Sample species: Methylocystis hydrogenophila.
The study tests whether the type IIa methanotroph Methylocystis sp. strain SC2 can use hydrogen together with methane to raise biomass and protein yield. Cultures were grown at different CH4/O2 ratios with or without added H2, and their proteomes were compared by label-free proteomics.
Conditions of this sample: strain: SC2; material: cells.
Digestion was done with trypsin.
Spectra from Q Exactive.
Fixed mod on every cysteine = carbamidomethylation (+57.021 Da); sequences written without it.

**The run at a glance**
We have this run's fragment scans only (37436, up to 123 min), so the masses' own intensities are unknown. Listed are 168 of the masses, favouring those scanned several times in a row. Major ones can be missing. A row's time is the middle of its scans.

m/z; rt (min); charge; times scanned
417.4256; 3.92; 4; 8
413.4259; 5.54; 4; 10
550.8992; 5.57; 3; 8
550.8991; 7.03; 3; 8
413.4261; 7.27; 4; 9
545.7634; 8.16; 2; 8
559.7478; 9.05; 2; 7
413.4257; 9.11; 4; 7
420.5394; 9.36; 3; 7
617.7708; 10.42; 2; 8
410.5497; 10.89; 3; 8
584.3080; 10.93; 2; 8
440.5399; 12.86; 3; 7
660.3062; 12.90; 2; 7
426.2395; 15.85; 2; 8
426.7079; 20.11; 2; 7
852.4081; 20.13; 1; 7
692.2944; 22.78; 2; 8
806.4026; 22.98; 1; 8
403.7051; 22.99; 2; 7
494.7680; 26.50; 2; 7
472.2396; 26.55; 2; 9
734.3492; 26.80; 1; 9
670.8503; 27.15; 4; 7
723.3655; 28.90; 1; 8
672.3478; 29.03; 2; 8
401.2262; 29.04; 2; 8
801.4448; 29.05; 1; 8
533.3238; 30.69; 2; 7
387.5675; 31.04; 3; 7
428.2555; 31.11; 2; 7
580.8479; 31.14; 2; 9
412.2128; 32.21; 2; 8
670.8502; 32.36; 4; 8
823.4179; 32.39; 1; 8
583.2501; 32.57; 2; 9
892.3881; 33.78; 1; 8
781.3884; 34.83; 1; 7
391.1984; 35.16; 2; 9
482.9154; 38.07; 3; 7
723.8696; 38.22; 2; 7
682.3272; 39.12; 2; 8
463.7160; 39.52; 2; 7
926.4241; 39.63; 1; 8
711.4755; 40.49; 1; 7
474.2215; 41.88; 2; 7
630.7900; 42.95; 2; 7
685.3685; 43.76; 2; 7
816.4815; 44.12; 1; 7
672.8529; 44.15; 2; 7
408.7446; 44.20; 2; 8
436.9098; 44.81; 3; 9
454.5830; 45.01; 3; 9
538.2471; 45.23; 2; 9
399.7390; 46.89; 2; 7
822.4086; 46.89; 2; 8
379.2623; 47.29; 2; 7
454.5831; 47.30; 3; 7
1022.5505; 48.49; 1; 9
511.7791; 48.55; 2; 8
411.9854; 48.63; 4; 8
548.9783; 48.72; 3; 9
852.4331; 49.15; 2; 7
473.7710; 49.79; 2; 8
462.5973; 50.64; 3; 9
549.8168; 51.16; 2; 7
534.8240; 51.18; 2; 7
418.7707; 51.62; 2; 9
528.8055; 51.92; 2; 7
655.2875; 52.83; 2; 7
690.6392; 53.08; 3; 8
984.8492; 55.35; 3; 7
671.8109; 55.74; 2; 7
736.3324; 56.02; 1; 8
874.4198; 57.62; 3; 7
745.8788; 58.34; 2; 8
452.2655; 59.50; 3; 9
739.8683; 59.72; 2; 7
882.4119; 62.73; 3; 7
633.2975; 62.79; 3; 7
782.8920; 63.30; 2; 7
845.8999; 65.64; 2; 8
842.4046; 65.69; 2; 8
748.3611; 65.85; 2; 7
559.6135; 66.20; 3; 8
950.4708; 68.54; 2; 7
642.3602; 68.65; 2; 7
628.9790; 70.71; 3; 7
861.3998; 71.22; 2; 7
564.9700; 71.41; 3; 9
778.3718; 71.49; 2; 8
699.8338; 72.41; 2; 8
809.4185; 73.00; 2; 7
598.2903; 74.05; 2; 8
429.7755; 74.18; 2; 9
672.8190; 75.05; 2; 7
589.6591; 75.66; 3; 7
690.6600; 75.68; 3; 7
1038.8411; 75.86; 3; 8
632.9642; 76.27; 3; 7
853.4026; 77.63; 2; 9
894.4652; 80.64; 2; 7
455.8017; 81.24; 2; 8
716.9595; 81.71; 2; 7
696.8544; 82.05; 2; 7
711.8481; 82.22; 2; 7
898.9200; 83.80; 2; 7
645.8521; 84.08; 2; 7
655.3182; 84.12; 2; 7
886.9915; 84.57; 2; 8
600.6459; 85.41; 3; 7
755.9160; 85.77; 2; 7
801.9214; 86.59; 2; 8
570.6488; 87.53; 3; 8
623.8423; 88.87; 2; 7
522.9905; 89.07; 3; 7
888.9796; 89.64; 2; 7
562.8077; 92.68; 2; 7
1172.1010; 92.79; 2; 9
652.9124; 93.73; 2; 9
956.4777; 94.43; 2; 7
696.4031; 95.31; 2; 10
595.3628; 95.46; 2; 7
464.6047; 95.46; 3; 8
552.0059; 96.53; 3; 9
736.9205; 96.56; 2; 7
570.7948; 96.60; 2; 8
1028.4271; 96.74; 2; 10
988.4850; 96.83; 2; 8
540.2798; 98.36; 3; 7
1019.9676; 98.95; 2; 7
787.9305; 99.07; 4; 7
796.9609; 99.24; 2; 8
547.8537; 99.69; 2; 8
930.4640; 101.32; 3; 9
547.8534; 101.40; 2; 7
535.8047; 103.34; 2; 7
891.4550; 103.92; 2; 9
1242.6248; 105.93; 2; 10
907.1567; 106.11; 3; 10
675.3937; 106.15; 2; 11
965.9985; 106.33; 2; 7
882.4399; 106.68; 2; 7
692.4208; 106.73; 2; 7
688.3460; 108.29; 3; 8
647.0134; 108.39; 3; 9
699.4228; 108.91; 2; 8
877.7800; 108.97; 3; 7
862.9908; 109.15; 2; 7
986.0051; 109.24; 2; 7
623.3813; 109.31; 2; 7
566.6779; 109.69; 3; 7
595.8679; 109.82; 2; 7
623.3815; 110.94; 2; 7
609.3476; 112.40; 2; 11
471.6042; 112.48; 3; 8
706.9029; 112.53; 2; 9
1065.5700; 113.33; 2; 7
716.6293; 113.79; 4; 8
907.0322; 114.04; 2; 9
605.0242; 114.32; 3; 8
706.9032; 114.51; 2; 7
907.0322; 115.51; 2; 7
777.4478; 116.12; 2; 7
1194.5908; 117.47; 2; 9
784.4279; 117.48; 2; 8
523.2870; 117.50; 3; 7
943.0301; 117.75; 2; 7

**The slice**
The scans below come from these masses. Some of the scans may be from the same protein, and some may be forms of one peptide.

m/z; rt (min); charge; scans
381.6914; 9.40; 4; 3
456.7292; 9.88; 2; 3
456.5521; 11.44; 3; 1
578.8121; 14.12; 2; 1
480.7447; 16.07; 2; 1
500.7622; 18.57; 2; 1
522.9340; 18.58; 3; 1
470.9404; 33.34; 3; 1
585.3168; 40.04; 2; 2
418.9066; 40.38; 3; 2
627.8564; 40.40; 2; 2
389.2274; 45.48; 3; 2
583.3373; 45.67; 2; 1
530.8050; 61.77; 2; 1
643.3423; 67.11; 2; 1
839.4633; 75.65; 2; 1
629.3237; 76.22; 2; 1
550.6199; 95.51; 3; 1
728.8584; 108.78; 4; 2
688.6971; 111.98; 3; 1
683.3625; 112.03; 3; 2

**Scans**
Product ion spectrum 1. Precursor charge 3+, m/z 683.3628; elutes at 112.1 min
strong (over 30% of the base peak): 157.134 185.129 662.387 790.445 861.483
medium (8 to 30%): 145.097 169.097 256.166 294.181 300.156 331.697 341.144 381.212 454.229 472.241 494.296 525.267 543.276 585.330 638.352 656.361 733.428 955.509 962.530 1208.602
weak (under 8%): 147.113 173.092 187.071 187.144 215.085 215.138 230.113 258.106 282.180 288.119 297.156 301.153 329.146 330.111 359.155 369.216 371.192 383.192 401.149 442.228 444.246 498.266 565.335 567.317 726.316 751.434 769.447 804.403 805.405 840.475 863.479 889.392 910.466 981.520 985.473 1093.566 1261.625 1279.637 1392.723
Match: AIAGETILADMTAGAPALSFK
Estimated confidence: 99%
Fragment assignments: int TA-CO = 145.097; y1 = 147.113; a2 = 157.134; int AP = 169.097; int TA = 173.092; b2 = 185.129; int GE = 187.071; int TI-CO = 187.144; int TI = 215.138; int TAG = 230.113; b3 = 256.166; int AGE = 258.106; int PAL = 282.180; int GET = 288.119; y2 = 294.181; int AGAP = 297.156; int LAD = 300.156; int TAGA = 301.153; y6 2+ = 331.697; int AGET = 359.155; int PALS = 369.216; int IAGE = 371.192; y3 = 381.212; b5 = 442.228; y4 = 494.296; b6-H2O = 525.267; b6 = 543.276; y5 = 565.335; b7-H2O = 638.352; b7 = 656.361; y6 = 662.387; y7 = 733.428; b8-H2O = 751.434; b8 = 769.447; y8 = 790.445; b9 = 840.475; y9 = 861.483; b10 = 955.509; y10 = 962.530; y11 = 1093.566; y12 = 1208.602; y13-H2O = 1261.625; y13 = 1279.637; y14 = 1392.723

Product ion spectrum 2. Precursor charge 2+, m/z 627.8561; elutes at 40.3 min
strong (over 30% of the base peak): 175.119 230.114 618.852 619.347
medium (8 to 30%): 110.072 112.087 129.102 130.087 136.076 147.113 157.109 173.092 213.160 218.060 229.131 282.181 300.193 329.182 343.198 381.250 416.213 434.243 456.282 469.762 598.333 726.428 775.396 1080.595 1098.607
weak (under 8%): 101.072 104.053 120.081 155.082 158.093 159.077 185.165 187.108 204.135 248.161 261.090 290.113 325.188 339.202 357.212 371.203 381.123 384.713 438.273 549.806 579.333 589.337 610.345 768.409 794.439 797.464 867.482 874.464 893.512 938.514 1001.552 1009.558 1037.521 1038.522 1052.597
Match: RPGFAPAAVAAAR
Estimated confidence: 99%
Fragment assignments: imm. R-NH3 = 112.087; imm. F = 120.081; int PG = 155.082; y1-H2O = 157.109; y1-NH3 = 158.093; y1 = 175.119; y2-NH3 = 229.131; int PAAV = 339.202; y4-NH3 = 371.203; b8 2+ = 384.713; b9 2+ = 434.243; b10 2+ = 469.762; y12 2+ = 549.806; p-H2O 2+ = 618.852; p-NH3 2+ = 619.347; y8 = 726.428; b8 = 768.409; y9 = 797.464; b9 = 867.482; b10 = 938.514; y11 = 1001.552; b11 = 1009.558; a12 = 1052.597; b12 = 1080.595; y12 = 1098.607

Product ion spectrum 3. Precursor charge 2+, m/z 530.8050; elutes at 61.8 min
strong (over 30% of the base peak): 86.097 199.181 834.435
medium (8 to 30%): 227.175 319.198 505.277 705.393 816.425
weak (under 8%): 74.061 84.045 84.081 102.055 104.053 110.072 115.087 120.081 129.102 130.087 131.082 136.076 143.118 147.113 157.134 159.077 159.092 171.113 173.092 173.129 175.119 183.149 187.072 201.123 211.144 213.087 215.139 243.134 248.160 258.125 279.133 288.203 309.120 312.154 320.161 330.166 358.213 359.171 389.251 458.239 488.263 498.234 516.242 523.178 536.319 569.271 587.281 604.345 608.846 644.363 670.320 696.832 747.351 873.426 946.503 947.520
Match: LIETVWATK
Estimated confidence: 99%
Fragment assignments: imm. T = 74.061; imm. E-H2O = 84.045; imm. K-NH3 = 84.081; imm. L/I = 86.097; imm. E = 102.055; y1-H2O = 129.102; y1-NH3 = 130.087; y1 = 147.113; imm. W = 159.092; int AT = 173.092; int TV-CO = 173.129; a2 = 199.181; int TV = 201.123; int IE-CO = 215.139; b2 = 227.175; int IE = 243.134; y2 = 248.160; int WA = 258.125; int ETV-H2O = 312.154; y3 = 319.198; int ETV = 330.166; int WAT = 359.171; int TVWA = 458.239; y4 = 505.277; int ETVW = 516.242; y5 = 604.345; y6 = 705.393; y7-H2O = 816.425; y7 = 834.435; y8 = 947.520

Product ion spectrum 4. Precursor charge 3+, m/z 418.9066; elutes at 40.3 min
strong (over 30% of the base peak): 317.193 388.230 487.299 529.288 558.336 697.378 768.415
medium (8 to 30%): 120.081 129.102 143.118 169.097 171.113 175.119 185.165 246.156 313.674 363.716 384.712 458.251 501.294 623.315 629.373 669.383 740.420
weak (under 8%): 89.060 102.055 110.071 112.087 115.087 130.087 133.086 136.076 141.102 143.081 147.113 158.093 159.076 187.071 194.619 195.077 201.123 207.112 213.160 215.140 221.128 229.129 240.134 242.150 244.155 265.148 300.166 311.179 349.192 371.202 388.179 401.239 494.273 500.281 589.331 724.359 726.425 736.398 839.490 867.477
The same neutral mass as scan 2, in a different charge state and at about the same time. The peaks in common include scan 2's b8, b8 2+, b9, y1 and y8.
Match: RPGFAPAAVAAAR
Estimated confidence: 99%
Fragment assignments: imm. R-NH3 = 112.087; int AA-CO = 115.087; imm. F = 120.081; int AP-CO = 141.102; int AA = 143.081; int AV-CO = 143.118; y1-NH3 = 158.093; int AP = 169.097; int AV = 171.113; y1 = 175.119; y4 2+ = 194.619; y2-NH3 = 229.129; int APA = 240.134; int AAV = 242.150; y5 2+ = 244.155; y2 = 246.156; b5 2+ = 265.148; y3-NH3 = 300.166; b3 = 311.179; b6 2+ = 313.674; y3 = 317.193; b7 2+ = 349.192; y8 2+ = 363.716; y4-NH3 = 371.202; b8 2+ = 384.712; y4 = 388.230; b4 = 458.251; y5 = 487.299; a5 = 501.294; b5 = 529.288; y6 = 558.336; y7 = 629.373; a7 = 669.383; b7 = 697.378; y8 = 726.425; a8 = 740.420; b8 = 768.415; a9 = 839.490; b9 = 867.477

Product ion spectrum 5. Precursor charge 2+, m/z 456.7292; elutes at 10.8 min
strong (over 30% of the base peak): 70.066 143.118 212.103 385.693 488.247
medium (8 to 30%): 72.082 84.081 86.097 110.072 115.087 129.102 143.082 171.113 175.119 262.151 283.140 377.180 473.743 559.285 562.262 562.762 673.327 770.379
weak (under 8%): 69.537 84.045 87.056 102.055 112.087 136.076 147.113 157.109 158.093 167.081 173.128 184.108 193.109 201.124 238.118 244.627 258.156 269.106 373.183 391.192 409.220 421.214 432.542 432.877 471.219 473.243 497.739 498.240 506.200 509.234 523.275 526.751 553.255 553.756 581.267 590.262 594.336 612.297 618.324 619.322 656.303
Match: AAPNAPESR
Estimated confidence: 99%
Fragment assignments: imm. P = 70.066; imm. E-H2O = 84.045; imm. N = 87.056; imm. E = 102.055; imm. R-NH3 = 112.087; a2 = 115.087; b2 = 143.082; y1-H2O = 157.109; y1-NH3 = 158.093; y1 = 175.119; int PN-CO = 184.108; int PN = 212.103; y4 2+ = 244.627; y2 = 262.151; int APN = 283.140; y3-H2O = 373.183; y7-NH3 2+ = 377.180; y7 2+ = 385.693; y3 = 391.192; y8 2+ = 421.214; y4-NH3 = 471.219; y4 = 488.247; int PNAPE = 509.234; y5 = 559.285; y6-NH3 = 656.303; y6 = 673.327; y7 = 770.379

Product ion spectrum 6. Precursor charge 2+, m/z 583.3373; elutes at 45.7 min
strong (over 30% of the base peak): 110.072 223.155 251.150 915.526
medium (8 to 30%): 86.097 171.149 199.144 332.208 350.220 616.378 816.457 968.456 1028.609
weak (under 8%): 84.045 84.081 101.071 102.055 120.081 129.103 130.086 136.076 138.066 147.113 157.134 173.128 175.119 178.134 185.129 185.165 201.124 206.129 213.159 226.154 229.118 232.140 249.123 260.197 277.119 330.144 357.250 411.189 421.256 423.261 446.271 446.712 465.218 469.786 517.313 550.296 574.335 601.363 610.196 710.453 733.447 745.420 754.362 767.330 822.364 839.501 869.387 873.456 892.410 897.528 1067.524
Match: HIVAEVALSAR
Estimated confidence: 99%
Fragment assignments: imm. E-H2O = 84.045; imm. L/I = 86.097; imm. E = 102.055; imm. H = 110.072; int AL-CO = 157.134; int LS-CO = 173.128; y1 = 175.119; int AL = 185.129; int IV-CO = 185.165; int LS = 201.124; int IV = 213.159; a2 = 223.155; int EV = 229.118; b2 = 251.150; b3-H2O = 332.208; b3 = 350.220; b4 = 421.256; y4 = 446.271; y5 = 517.313; b5 = 550.296; p-H2O 2+ = 574.335; y6 = 616.378; y7 = 745.420; y8 = 816.457; y9 = 915.526; y10 = 1028.609

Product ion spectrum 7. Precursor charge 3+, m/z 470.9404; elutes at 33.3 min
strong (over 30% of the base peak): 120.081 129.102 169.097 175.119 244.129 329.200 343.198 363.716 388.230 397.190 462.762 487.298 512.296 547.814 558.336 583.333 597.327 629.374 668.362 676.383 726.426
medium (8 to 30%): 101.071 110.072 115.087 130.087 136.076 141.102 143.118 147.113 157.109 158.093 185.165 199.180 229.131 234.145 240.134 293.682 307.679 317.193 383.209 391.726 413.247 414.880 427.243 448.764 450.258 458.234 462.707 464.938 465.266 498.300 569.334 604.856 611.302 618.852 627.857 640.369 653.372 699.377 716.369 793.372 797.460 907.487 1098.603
Against scan 4, this peptide measures about 156.10 Da heavier. The peaks in common include that scan's y1, y3, y4, y5, y6, y7, y8 and y8 2+. Moved by the same mass, divided by the ion's charge: scan 4's b5 2+ to 343.198 (b6 2+ here), b6 2+ to 391.726 (b7 2+ here), b7 2+ to 427.243 (b8 2+ here), b8 2+ to 462.762 (b9 2+ here).
Match: RRPGFAPAAVAAAR
Estimated confidence: 99%
Fragment assignments: imm. F = 120.081; int AP-CO = 141.102; b2 2+ = 157.109; y1-NH3 = 158.093; int AP = 169.097; y1 = 175.119; y2-NH3 = 229.131; b4 2+ = 234.145; int APA = 240.134; b5 2+ = 307.679; y3 = 317.193; b6 2+ = 343.198; y8 2+ = 363.716; b7-NH3 2+ = 383.209; y4 = 388.230; b7 2+ = 391.726; b8 2+ = 427.243; b4-NH3 = 450.258; b9 2+ = 462.762; p-H2O 3+ = 464.938; p-NH3 3+ = 465.266; y5 = 487.298; b10 2+ = 512.296; b11 2+ = 547.814; y6 = 558.336; b12 2+ = 583.333; b5-NH3 = 597.327; b13 2+ = 618.852; y13 2+ = 627.857; y7 = 629.374; b6-NH3 = 668.362; y8 = 726.426; y9 = 797.460; b9-NH3 = 907.487; y12 = 1098.603

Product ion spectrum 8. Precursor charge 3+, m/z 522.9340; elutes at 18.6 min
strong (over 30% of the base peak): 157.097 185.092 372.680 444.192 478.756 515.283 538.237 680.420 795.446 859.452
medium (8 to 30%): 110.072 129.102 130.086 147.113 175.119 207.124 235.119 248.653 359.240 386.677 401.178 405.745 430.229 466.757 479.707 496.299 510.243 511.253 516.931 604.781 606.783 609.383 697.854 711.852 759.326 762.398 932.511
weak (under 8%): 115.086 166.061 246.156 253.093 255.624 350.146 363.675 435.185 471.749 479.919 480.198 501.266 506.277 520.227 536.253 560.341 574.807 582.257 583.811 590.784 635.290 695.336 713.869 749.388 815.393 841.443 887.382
Match: ERDHPHDALHLAR
Estimated confidence: 99%
Fragment assignments: imm. H = 110.072; y1 = 175.119; int HP-CO = 207.124; int HP = 235.119; y2 = 246.156; y4 2+ = 248.653; int DH = 253.093; int DHP = 350.146; y3 = 359.240; b6 2+ = 386.677; b3 = 401.178; b7-H2O 2+ = 435.185; b7 2+ = 444.192; y8 2+ = 466.757; b8 2+ = 479.707; y12 3+ = 479.919; y4 = 496.299; y9-H2O 2+ = 506.277; a4 = 510.243; y9 2+ = 515.283; p-H2O 3+ = 516.931; b4-H2O = 520.227; b9 2+ = 536.253; b4 = 538.237; y10-H2O 2+ = 574.807; y10 2+ = 583.811; b10 2+ = 604.781; y5 = 609.383; b5 = 635.290; y6 = 680.420; y7 = 795.446; b7 = 887.382; y8 = 932.511

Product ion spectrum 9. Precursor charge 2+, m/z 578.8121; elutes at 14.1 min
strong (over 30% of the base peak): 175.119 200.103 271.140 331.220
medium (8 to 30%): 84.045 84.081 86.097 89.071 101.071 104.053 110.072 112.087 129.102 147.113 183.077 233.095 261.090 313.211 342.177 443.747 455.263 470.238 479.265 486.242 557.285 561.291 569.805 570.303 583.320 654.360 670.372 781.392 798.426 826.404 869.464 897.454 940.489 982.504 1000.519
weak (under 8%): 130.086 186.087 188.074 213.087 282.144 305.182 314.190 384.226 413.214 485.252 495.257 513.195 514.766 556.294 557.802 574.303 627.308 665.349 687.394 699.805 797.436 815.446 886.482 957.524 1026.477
Match: AQAAQLAGDRR
Estimated confidence: 99%
Fragment assignments: imm. Q-NH3 = 84.045; imm. L/I = 86.097; imm. Q = 101.071; imm. R-NH3 = 112.087; y1 = 175.119; b2-NH3 = 183.077; b2 = 200.103; b3 = 271.140; y2-H2O = 313.211; y2-NH3 = 314.190; y2 = 331.220; b4 = 342.177; int AAQL = 384.226; y8 2+ = 443.747; b5 = 470.238; y9 2+ = 479.265; y4-H2O = 485.252; y4-NH3 = 486.242; y5-H2O = 556.294; y5-NH3 = 557.285; p-H2O 2+ = 569.805; p-NH3 2+ = 570.303; y5 = 574.303; b6 = 583.320; b7 = 654.360; y6 = 687.394; y7-H2O = 797.436; y7-NH3 = 798.426; y7 = 815.446; b9 = 826.404; y8-NH3 = 869.464; y8 = 886.482; y9-NH3 = 940.489; y9 = 957.524; b10 = 982.504

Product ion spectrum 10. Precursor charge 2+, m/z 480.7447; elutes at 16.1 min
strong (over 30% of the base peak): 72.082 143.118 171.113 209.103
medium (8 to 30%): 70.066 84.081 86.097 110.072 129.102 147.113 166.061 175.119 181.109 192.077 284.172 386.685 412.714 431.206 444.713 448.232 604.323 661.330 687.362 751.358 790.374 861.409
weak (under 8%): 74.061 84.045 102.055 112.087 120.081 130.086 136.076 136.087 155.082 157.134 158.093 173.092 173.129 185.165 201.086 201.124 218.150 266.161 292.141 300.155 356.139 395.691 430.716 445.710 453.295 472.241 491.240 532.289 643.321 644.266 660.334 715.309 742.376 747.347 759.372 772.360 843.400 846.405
Match: VAEETFHK
Estimated confidence: 99%
Fragment assignments: imm. V = 72.082; imm. T = 74.061; imm. E-H2O = 84.045; imm. K-NH3 = 84.081; imm. E = 102.055; imm. H = 110.072; imm. F = 120.081; y1-H2O = 129.102; y1-NH3 = 130.086; a2 = 143.118; y1 = 147.113; b2 = 171.113; int AE-CO = 173.092; int AE = 201.086; y2-H2O = 266.161; y2 = 284.172; b3 = 300.155; y6-H2O 2+ = 386.685; y6 2+ = 395.691; y7 2+ = 431.206; y4 = 532.289; y5-H2O = 643.321; y5 = 661.330; y6-H2O = 772.360; y6 = 790.374; y7-H2O = 843.400; y7 = 861.409

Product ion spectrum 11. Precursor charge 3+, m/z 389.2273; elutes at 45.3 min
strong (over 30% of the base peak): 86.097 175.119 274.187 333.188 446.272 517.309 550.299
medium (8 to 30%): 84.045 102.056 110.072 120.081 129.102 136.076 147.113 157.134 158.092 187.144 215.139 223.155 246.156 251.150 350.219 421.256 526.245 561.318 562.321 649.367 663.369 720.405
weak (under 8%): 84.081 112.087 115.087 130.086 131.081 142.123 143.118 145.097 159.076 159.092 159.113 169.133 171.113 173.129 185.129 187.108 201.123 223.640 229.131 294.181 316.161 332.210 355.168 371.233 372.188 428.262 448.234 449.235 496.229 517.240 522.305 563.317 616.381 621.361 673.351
Same neutral mass as scan 6, at another charge and at about the same time. The peaks in common include scan 6's b2, b3, b4, b5, y1, y4, y5 and y6.
Match: HIVAEVALSAR
Estimated confidence: 99%
Fragment assignments: imm. E-H2O = 84.045; imm. L/I = 86.097; imm. E = 102.056; imm. H = 110.072; imm. R-NH3 = 112.087; int SA-CO = 131.081; int VA-CO = 143.118; int AL-CO = 157.134; y1-NH3 = 158.092; int SA = 159.076; int VA = 171.113; int LS-CO = 173.129; y1 = 175.119; int AL = 185.129; int LS = 201.123; a2 = 223.155; y4 2+ = 223.640; y2-NH3 = 229.131; y2 = 246.156; b2 = 251.150; y3-NH3 = 316.161; b3-H2O = 332.210; y3 = 333.188; b3 = 350.219; b4 = 421.256; y4-H2O = 428.262; y4 = 446.272; y5 = 517.309; a5 = 522.305; b5 = 550.299; y6 = 616.381; b6 = 649.367; b7 = 720.405

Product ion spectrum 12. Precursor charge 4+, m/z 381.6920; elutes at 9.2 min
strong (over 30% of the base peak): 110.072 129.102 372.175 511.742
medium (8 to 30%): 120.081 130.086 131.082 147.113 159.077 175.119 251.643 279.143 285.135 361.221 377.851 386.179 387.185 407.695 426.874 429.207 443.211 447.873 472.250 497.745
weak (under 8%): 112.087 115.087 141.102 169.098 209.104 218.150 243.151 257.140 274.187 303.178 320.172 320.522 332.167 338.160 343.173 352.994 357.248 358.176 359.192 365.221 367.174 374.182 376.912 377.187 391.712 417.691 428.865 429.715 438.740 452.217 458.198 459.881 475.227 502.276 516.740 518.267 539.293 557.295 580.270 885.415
Match: RRDD(me)ADAAHHFAK
Estimated confidence: 35%
Runners-up: RRD(me)DADAAHHFAK (35%); R(me)RDDADAAHHFAK (10%); RR(me)DDADAAHHFAK (10%)
Fragment assignments (top candidate): imm. H = 110.072; imm. R-NH3 = 112.087; imm. F = 120.081; y1-H2O = 129.102; y1-NH3 = 130.086; y1 = 147.113; int AH = 209.104; y2 = 218.150; y4 2+ = 251.643; int HF-CO = 257.140; b4 2+ = 279.143; int HF = 285.135; y5 2+ = 320.172; y3 = 365.221; b6 2+ = 372.175; p-H2O 4+ = 377.187; b10 3+ = 387.185; b7 2+ = 407.695; b8 2+ = 443.211; b12 3+ = 459.881; y4 = 502.276; b9 2+ = 511.742; b10 2+ = 580.270; b8 = 885.415

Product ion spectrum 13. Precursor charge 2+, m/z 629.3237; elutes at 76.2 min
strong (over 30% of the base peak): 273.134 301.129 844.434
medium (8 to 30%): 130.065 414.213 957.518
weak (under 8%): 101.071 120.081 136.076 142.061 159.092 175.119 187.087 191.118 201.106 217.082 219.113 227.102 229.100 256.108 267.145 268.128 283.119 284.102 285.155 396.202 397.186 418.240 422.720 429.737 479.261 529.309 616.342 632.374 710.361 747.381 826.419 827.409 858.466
Match: NWLPMSPVTGR
Estimated confidence: 99%
Fragment assignments: imm. W = 159.092; y1 = 175.119; int PM-CO = 201.106; int PM = 229.100; a2 = 273.134; b2-H2O = 283.119; b2-NH3 = 284.102; b2 = 301.129; b3-H2O = 396.202; b3-NH3 = 397.186; b3 = 414.213; y8 2+ = 422.720; y9 2+ = 479.261; y5 = 529.309; y6 = 616.342; y7 = 747.381; y8-H2O = 826.419; y8-NH3 = 827.409; y8 = 844.434; y9 = 957.518

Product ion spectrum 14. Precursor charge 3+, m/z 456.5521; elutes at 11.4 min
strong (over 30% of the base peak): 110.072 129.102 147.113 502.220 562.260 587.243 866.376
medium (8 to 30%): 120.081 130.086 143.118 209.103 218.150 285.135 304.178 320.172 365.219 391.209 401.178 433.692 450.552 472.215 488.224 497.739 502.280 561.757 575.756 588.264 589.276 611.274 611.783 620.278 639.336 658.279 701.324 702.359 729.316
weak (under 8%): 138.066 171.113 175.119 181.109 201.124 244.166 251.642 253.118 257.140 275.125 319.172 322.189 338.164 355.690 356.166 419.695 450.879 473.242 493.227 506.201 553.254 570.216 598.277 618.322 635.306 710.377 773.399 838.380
Match: no reliable match

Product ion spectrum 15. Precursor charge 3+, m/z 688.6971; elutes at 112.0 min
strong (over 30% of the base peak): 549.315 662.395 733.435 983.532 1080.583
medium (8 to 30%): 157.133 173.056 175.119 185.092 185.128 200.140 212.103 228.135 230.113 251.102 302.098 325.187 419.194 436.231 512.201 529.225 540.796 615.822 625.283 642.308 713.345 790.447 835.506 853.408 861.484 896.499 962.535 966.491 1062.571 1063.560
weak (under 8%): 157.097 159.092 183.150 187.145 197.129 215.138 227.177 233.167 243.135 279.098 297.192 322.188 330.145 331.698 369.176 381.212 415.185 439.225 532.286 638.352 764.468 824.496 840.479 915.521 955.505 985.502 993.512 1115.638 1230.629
Against scan 1, this peptide measures about 16.00 Da heavier. Shared peaks include that scan's b10, y3, y6, y6 2+, y7, y8, y9 and y10.
Match: AIAGETILADM(ox)TAGAPALSFK
Estimated confidence: 90%
Fragment assignments: a2 = 157.133; b2 = 185.128; int TAG-H2O = 212.103; int TAG = 230.113; y6 2+ = 331.698; y3 = 381.212; b7-H2O = 638.352; y6 = 662.395; y7 = 733.435; y8 = 790.447; b9 = 840.479; y9 = 861.484; b10 = 955.505; y10 = 962.535

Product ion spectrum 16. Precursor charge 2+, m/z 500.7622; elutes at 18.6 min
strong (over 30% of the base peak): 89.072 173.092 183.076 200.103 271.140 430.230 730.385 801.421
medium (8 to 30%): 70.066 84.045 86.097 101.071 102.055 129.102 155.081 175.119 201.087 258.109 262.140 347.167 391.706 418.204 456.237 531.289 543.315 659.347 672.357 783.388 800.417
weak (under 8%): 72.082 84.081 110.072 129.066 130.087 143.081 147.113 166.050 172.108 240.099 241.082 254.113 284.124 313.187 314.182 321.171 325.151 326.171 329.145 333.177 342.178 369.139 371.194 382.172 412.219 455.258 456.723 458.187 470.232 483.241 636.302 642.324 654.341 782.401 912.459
Against scan 9, this peptide measures about 156.10 Da lighter. The peaks in common include that scan's b2, b3, b4, b5 and y1. Shifted by that mass: scan 9's y5 to 418.204 (y4 here), y6 to 531.289 (y5 here), y7 to 659.347 (y6 here), y8 to 730.385 (y7 here), y9 to 801.421 (y8 here).
Match: AQAAQLAGDR
Estimated confidence: 99%
Fragment assignments: imm. Q-NH3 = 84.045; imm. L/I = 86.097; imm. Q = 101.071; int AG = 129.066; int AA = 143.081; a2 = 172.108; y1 = 175.119; b2-NH3 = 183.076; b2 = 200.103; b3-NH3 = 254.113; b3 = 271.140; int AQL = 313.187; a4 = 314.182; y6-H2O 2+ = 321.171; b4-NH3 = 325.151; b4 = 342.178; y3 = 347.167; y4 = 418.204; y9-H2O 2+ = 456.237; b5 = 470.232; y5 = 531.289; y6-NH3 = 642.324; y6 = 659.347; y7 = 730.385; y8 = 801.421; y9-NH3 = 912.459

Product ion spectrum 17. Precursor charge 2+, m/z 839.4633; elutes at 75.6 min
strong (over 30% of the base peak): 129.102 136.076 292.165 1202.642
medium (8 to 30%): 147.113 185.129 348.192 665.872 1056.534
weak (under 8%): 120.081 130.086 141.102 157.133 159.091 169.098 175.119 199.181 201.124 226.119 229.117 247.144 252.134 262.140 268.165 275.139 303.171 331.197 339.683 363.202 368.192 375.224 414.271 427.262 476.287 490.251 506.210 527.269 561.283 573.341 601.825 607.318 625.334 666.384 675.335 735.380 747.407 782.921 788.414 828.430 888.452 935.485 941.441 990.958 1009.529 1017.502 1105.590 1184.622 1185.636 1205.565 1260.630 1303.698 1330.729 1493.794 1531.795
Match: IAYKPGLFLNADLDK
Estimated confidence: 99%
Fragment assignments: imm. F = 120.081; y1-H2O = 129.102; y1-NH3 = 130.086; imm. Y = 136.076; y1 = 147.113; a2 = 157.133; b2 = 185.129; int DL-CO = 201.124; int DL = 229.117; y2 = 262.140; int PGL = 268.165; int YK = 292.165; b3 = 348.192; int AYK = 363.202; y3 = 375.224; b4 = 476.287; y4 = 490.251; y5 = 561.283; b5 = 573.341; y11 2+ = 601.825; y12 2+ = 665.872; y6 = 675.335; y13 2+ = 747.407; y14 2+ = 782.921; y7 = 788.414; y8 = 935.485; y10 = 1105.590; y11-H2O = 1184.622; y11 = 1202.642; b12 = 1303.698; y12 = 1330.729; y13 = 1493.794

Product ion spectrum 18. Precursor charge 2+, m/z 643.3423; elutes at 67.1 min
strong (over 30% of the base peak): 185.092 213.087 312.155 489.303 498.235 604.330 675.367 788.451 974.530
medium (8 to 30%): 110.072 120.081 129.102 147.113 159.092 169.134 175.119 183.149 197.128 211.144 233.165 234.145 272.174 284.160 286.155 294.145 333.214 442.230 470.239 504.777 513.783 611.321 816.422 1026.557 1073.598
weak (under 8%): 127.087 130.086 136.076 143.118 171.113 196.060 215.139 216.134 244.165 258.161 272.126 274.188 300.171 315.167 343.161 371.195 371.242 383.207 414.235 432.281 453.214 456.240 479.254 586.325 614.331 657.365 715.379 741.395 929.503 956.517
Match: DPVWIADGVVSK
Estimated confidence: 99%
Fragment assignments: y1-H2O = 129.102; y1-NH3 = 130.086; y1 = 147.113; imm. W = 159.092; int PV-CO = 169.134; a2 = 185.092; int PV = 197.128; b2 = 213.087; y2-H2O = 216.134; y2 = 234.145; int VW-CO = 258.161; int DGV = 272.126; int WI-CO = 272.174; a3 = 284.160; int VW = 286.155; b3-H2O = 294.145; int WI = 300.171; b3 = 312.155; y3 = 333.214; int ADGV = 343.161; int DGVV = 371.195; int PVW = 383.207; y4 = 432.281; a4 = 470.239; y9-NH3 2+ = 479.254; y5 = 489.303; b4 = 498.235; y6-H2O = 586.325; y6 = 604.330; b5 = 611.321; y7 = 675.367; y8 = 788.451; y9-H2O = 956.517; y9 = 974.530; y10 = 1073.598

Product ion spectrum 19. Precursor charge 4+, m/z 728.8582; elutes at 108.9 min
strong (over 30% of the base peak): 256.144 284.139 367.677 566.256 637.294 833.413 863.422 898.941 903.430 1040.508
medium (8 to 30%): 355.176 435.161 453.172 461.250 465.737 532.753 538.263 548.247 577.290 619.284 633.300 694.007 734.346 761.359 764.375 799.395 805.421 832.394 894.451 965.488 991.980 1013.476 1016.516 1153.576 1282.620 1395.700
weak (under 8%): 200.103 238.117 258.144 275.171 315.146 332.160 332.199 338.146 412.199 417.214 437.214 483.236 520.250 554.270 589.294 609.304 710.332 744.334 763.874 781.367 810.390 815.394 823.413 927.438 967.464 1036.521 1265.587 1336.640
Match: EAHDIAPVPWAGAAMLEHLAAQGDWQK
Estimated confidence: 99%
Fragment assignments: int AQ = 200.103; int PW-CO = 256.144; y2-NH3 = 258.144; y2 = 275.171; int PW = 284.139; int WQ = 315.146; b3 = 338.146; int PWA = 355.176; b7 2+ = 367.677; int PWAG = 412.199; b8 2+ = 417.214; b4-H2O = 435.161; int AHDI = 437.214; b4 = 453.172; y3 = 461.250; b9 2+ = 465.737; int PWAGA = 483.236; a5 = 538.263; b5-H2O = 548.247; int PWAGAA = 554.270; b5 = 566.256; y10 2+ = 577.290; b6-H2O = 619.284; y5 = 633.300; b6 = 637.294; y19 3+ = 694.007; b7 = 734.346; y6-NH3 = 744.334; y6 = 761.359; y13 2+ = 763.874; y13 2+ M+1 = 764.375; y14 2+ = 799.395; a8 = 805.421; y7 = 832.394; b8 = 833.413; y16 2+ = 863.422; y17 2+ = 898.941; y8 = 903.430; y18 2+ = 991.980; y9 = 1016.516; y19 2+ = 1040.508; y10 = 1153.576; y11-NH3 = 1265.587; y11 = 1282.620; y12 = 1395.700

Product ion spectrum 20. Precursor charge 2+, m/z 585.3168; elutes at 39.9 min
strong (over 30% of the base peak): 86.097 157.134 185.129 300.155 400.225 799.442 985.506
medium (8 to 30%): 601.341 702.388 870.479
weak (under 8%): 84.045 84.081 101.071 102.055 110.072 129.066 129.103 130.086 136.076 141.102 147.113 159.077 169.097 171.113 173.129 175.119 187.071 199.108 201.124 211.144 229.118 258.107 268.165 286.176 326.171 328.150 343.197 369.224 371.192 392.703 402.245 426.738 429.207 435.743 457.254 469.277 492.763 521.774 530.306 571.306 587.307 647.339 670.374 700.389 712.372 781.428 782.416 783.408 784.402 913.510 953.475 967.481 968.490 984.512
Match: AIDAPTAQNLR
Estimated confidence: 99%
Fragment assignments: imm. Q-NH3 = 84.045; imm. L/I = 86.097; imm. Q = 101.071; int AP-CO = 141.102; a2 = 157.134; int DA-CO = 159.077; int AP = 169.097; int PT-CO = 171.113; y1 = 175.119; b2 = 185.129; int DA = 187.071; int PT = 199.108; int ID-CO = 201.124; int ID = 229.118; b3 = 300.155; a4 = 343.197; b4 = 371.192; y7 2+ = 400.225; y3 = 402.245; y8-H2O 2+ = 426.738; y8 2+ = 435.743; y4 = 530.306; y5 = 601.341; y6 = 702.388; y7-H2O = 781.428; y7-NH3 = 782.416; y7 = 799.442; y8 = 870.479; y9 = 985.506

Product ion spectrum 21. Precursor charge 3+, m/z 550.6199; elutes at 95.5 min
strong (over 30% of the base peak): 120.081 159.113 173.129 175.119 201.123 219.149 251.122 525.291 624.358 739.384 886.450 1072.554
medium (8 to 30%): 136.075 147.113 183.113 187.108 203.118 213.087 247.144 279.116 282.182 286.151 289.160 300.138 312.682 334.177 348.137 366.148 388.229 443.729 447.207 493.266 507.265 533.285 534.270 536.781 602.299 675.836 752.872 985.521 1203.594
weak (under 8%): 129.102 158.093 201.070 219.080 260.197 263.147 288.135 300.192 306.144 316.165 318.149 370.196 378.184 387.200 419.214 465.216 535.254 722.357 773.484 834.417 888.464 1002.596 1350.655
Match: ISVFMSVFDVHVNR
Estimated confidence: 99%
Fragment assignments: imm. F = 120.081; y1-NH3 = 158.093; int SV-CO = 159.113; a2 = 173.129; y1 = 175.119; b2-H2O = 183.113; int SV = 187.108; int MS-H2O = 201.070; b2 = 201.123; int MS = 219.080; int VF-CO = 219.149; int VF = 247.144; int FM-CO = 251.122; y4 2+ = 263.147; int FM = 279.116; b3-H2O = 282.182; y2 = 289.160; int MSV-H2O = 300.138; b3 = 300.192; y5 2+ = 312.682; int SVF-H2O = 316.165; int MSV = 318.149; int SVF = 334.177; int FMS-H2O = 348.137; int FMS = 366.148; y6 2+ = 370.196; int VFM = 378.184; y3 = 388.229; y7 2+ = 443.729; int SVFM = 465.216; y8 2+ = 493.266; y4 = 525.291; y9 2+ = 536.781; y10 2+ = 602.299; y5 = 624.358; y11 2+ = 675.836; y6-NH3 = 722.357; y6 = 739.384; y7 = 886.450; y8 = 985.521; y9 = 1072.554; y10 = 1203.594; y11 = 1350.655

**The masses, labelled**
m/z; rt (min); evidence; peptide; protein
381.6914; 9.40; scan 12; RRDD(me)ADAAHHFAK (site uncertain); Heme biosynthesis protein HemY (A0ABX6EHG0)
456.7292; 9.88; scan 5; AAPNAPESR; Heme biosynthesis protein HemY (A0ABX6EHG0)
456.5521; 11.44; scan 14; no label; -
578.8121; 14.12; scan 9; AQAAQLAGDRR; Heme biosynthesis protein HemY (A0ABX6EHG0)
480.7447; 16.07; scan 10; VAEETFHK; Heme biosynthesis protein HemY (A0ABX6EHG0)
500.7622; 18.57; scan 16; AQAAQLAGDR; Heme biosynthesis protein HemY (A0ABX6EHG0)
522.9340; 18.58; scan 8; ERDHPHDALHLAR; Heme biosynthesis protein HemY (A0ABX6EHG0)
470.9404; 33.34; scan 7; RRPGFAPAAVAAAR; Heme biosynthesis protein HemY (A0ABX6EHG0)
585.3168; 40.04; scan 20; AIDAPTAQNLR; Heme biosynthesis protein HemY (A0ABX6EHG0)
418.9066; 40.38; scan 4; RPGFAPAAVAAAR; Heme biosynthesis protein HemY (A0ABX6EHG0)
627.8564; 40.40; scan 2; RPGFAPAAVAAAR; Heme biosynthesis protein HemY (A0ABX6EHG0)
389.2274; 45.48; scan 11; HIVAEVALSAR; Heme biosynthesis protein HemY (A0ABX6EHG0)
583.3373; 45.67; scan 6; HIVAEVALSAR; Heme biosynthesis protein HemY (A0ABX6EHG0)
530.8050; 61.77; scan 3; LIETVWATK; Heme biosynthesis protein HemY (A0ABX6EHG0)
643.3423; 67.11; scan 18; DPVWIADGVVSK; Heme biosynthesis protein HemY (A0ABX6EHG0)
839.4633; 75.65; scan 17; IAYKPGLFLNADLDK; psd
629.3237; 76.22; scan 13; NWLPMSPVTGR; a variant or close relative of Heme biosynthesis protein HemY (A0ABX6EHG0)
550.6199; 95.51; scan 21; ISVFMSVFDVHVNR; psd
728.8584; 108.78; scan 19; EAHDIAPVPWAGAAMLEHLAAQGDWQK; Heme biosynthesis protein HemY (A0ABX6EHG0)
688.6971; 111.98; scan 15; AIAGETILADM(ox)TAGAPALSFK; psd
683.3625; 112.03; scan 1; AIAGETILADMTAGAPALSFK; psd

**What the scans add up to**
- Scans 1, 15, 17 and 21: 3 peptides of Phosphatidylserine decarboxylase proenzyme (psd, A0ABX6EMZ2, Methylocystis rosea). These scans cover residues 115-128, 138-152 and 227-247 of its 249 residues.
- Scans 2, 3, 4, 5, 6, 7, 8, 9, 10, 11, 12, 13, 16, 18, 19 and 20: 14 peptides of Heme biosynthesis protein HemY (F7D13_09305, A0ABX6EHG0, Methylocystis rosea) or of its close relatives.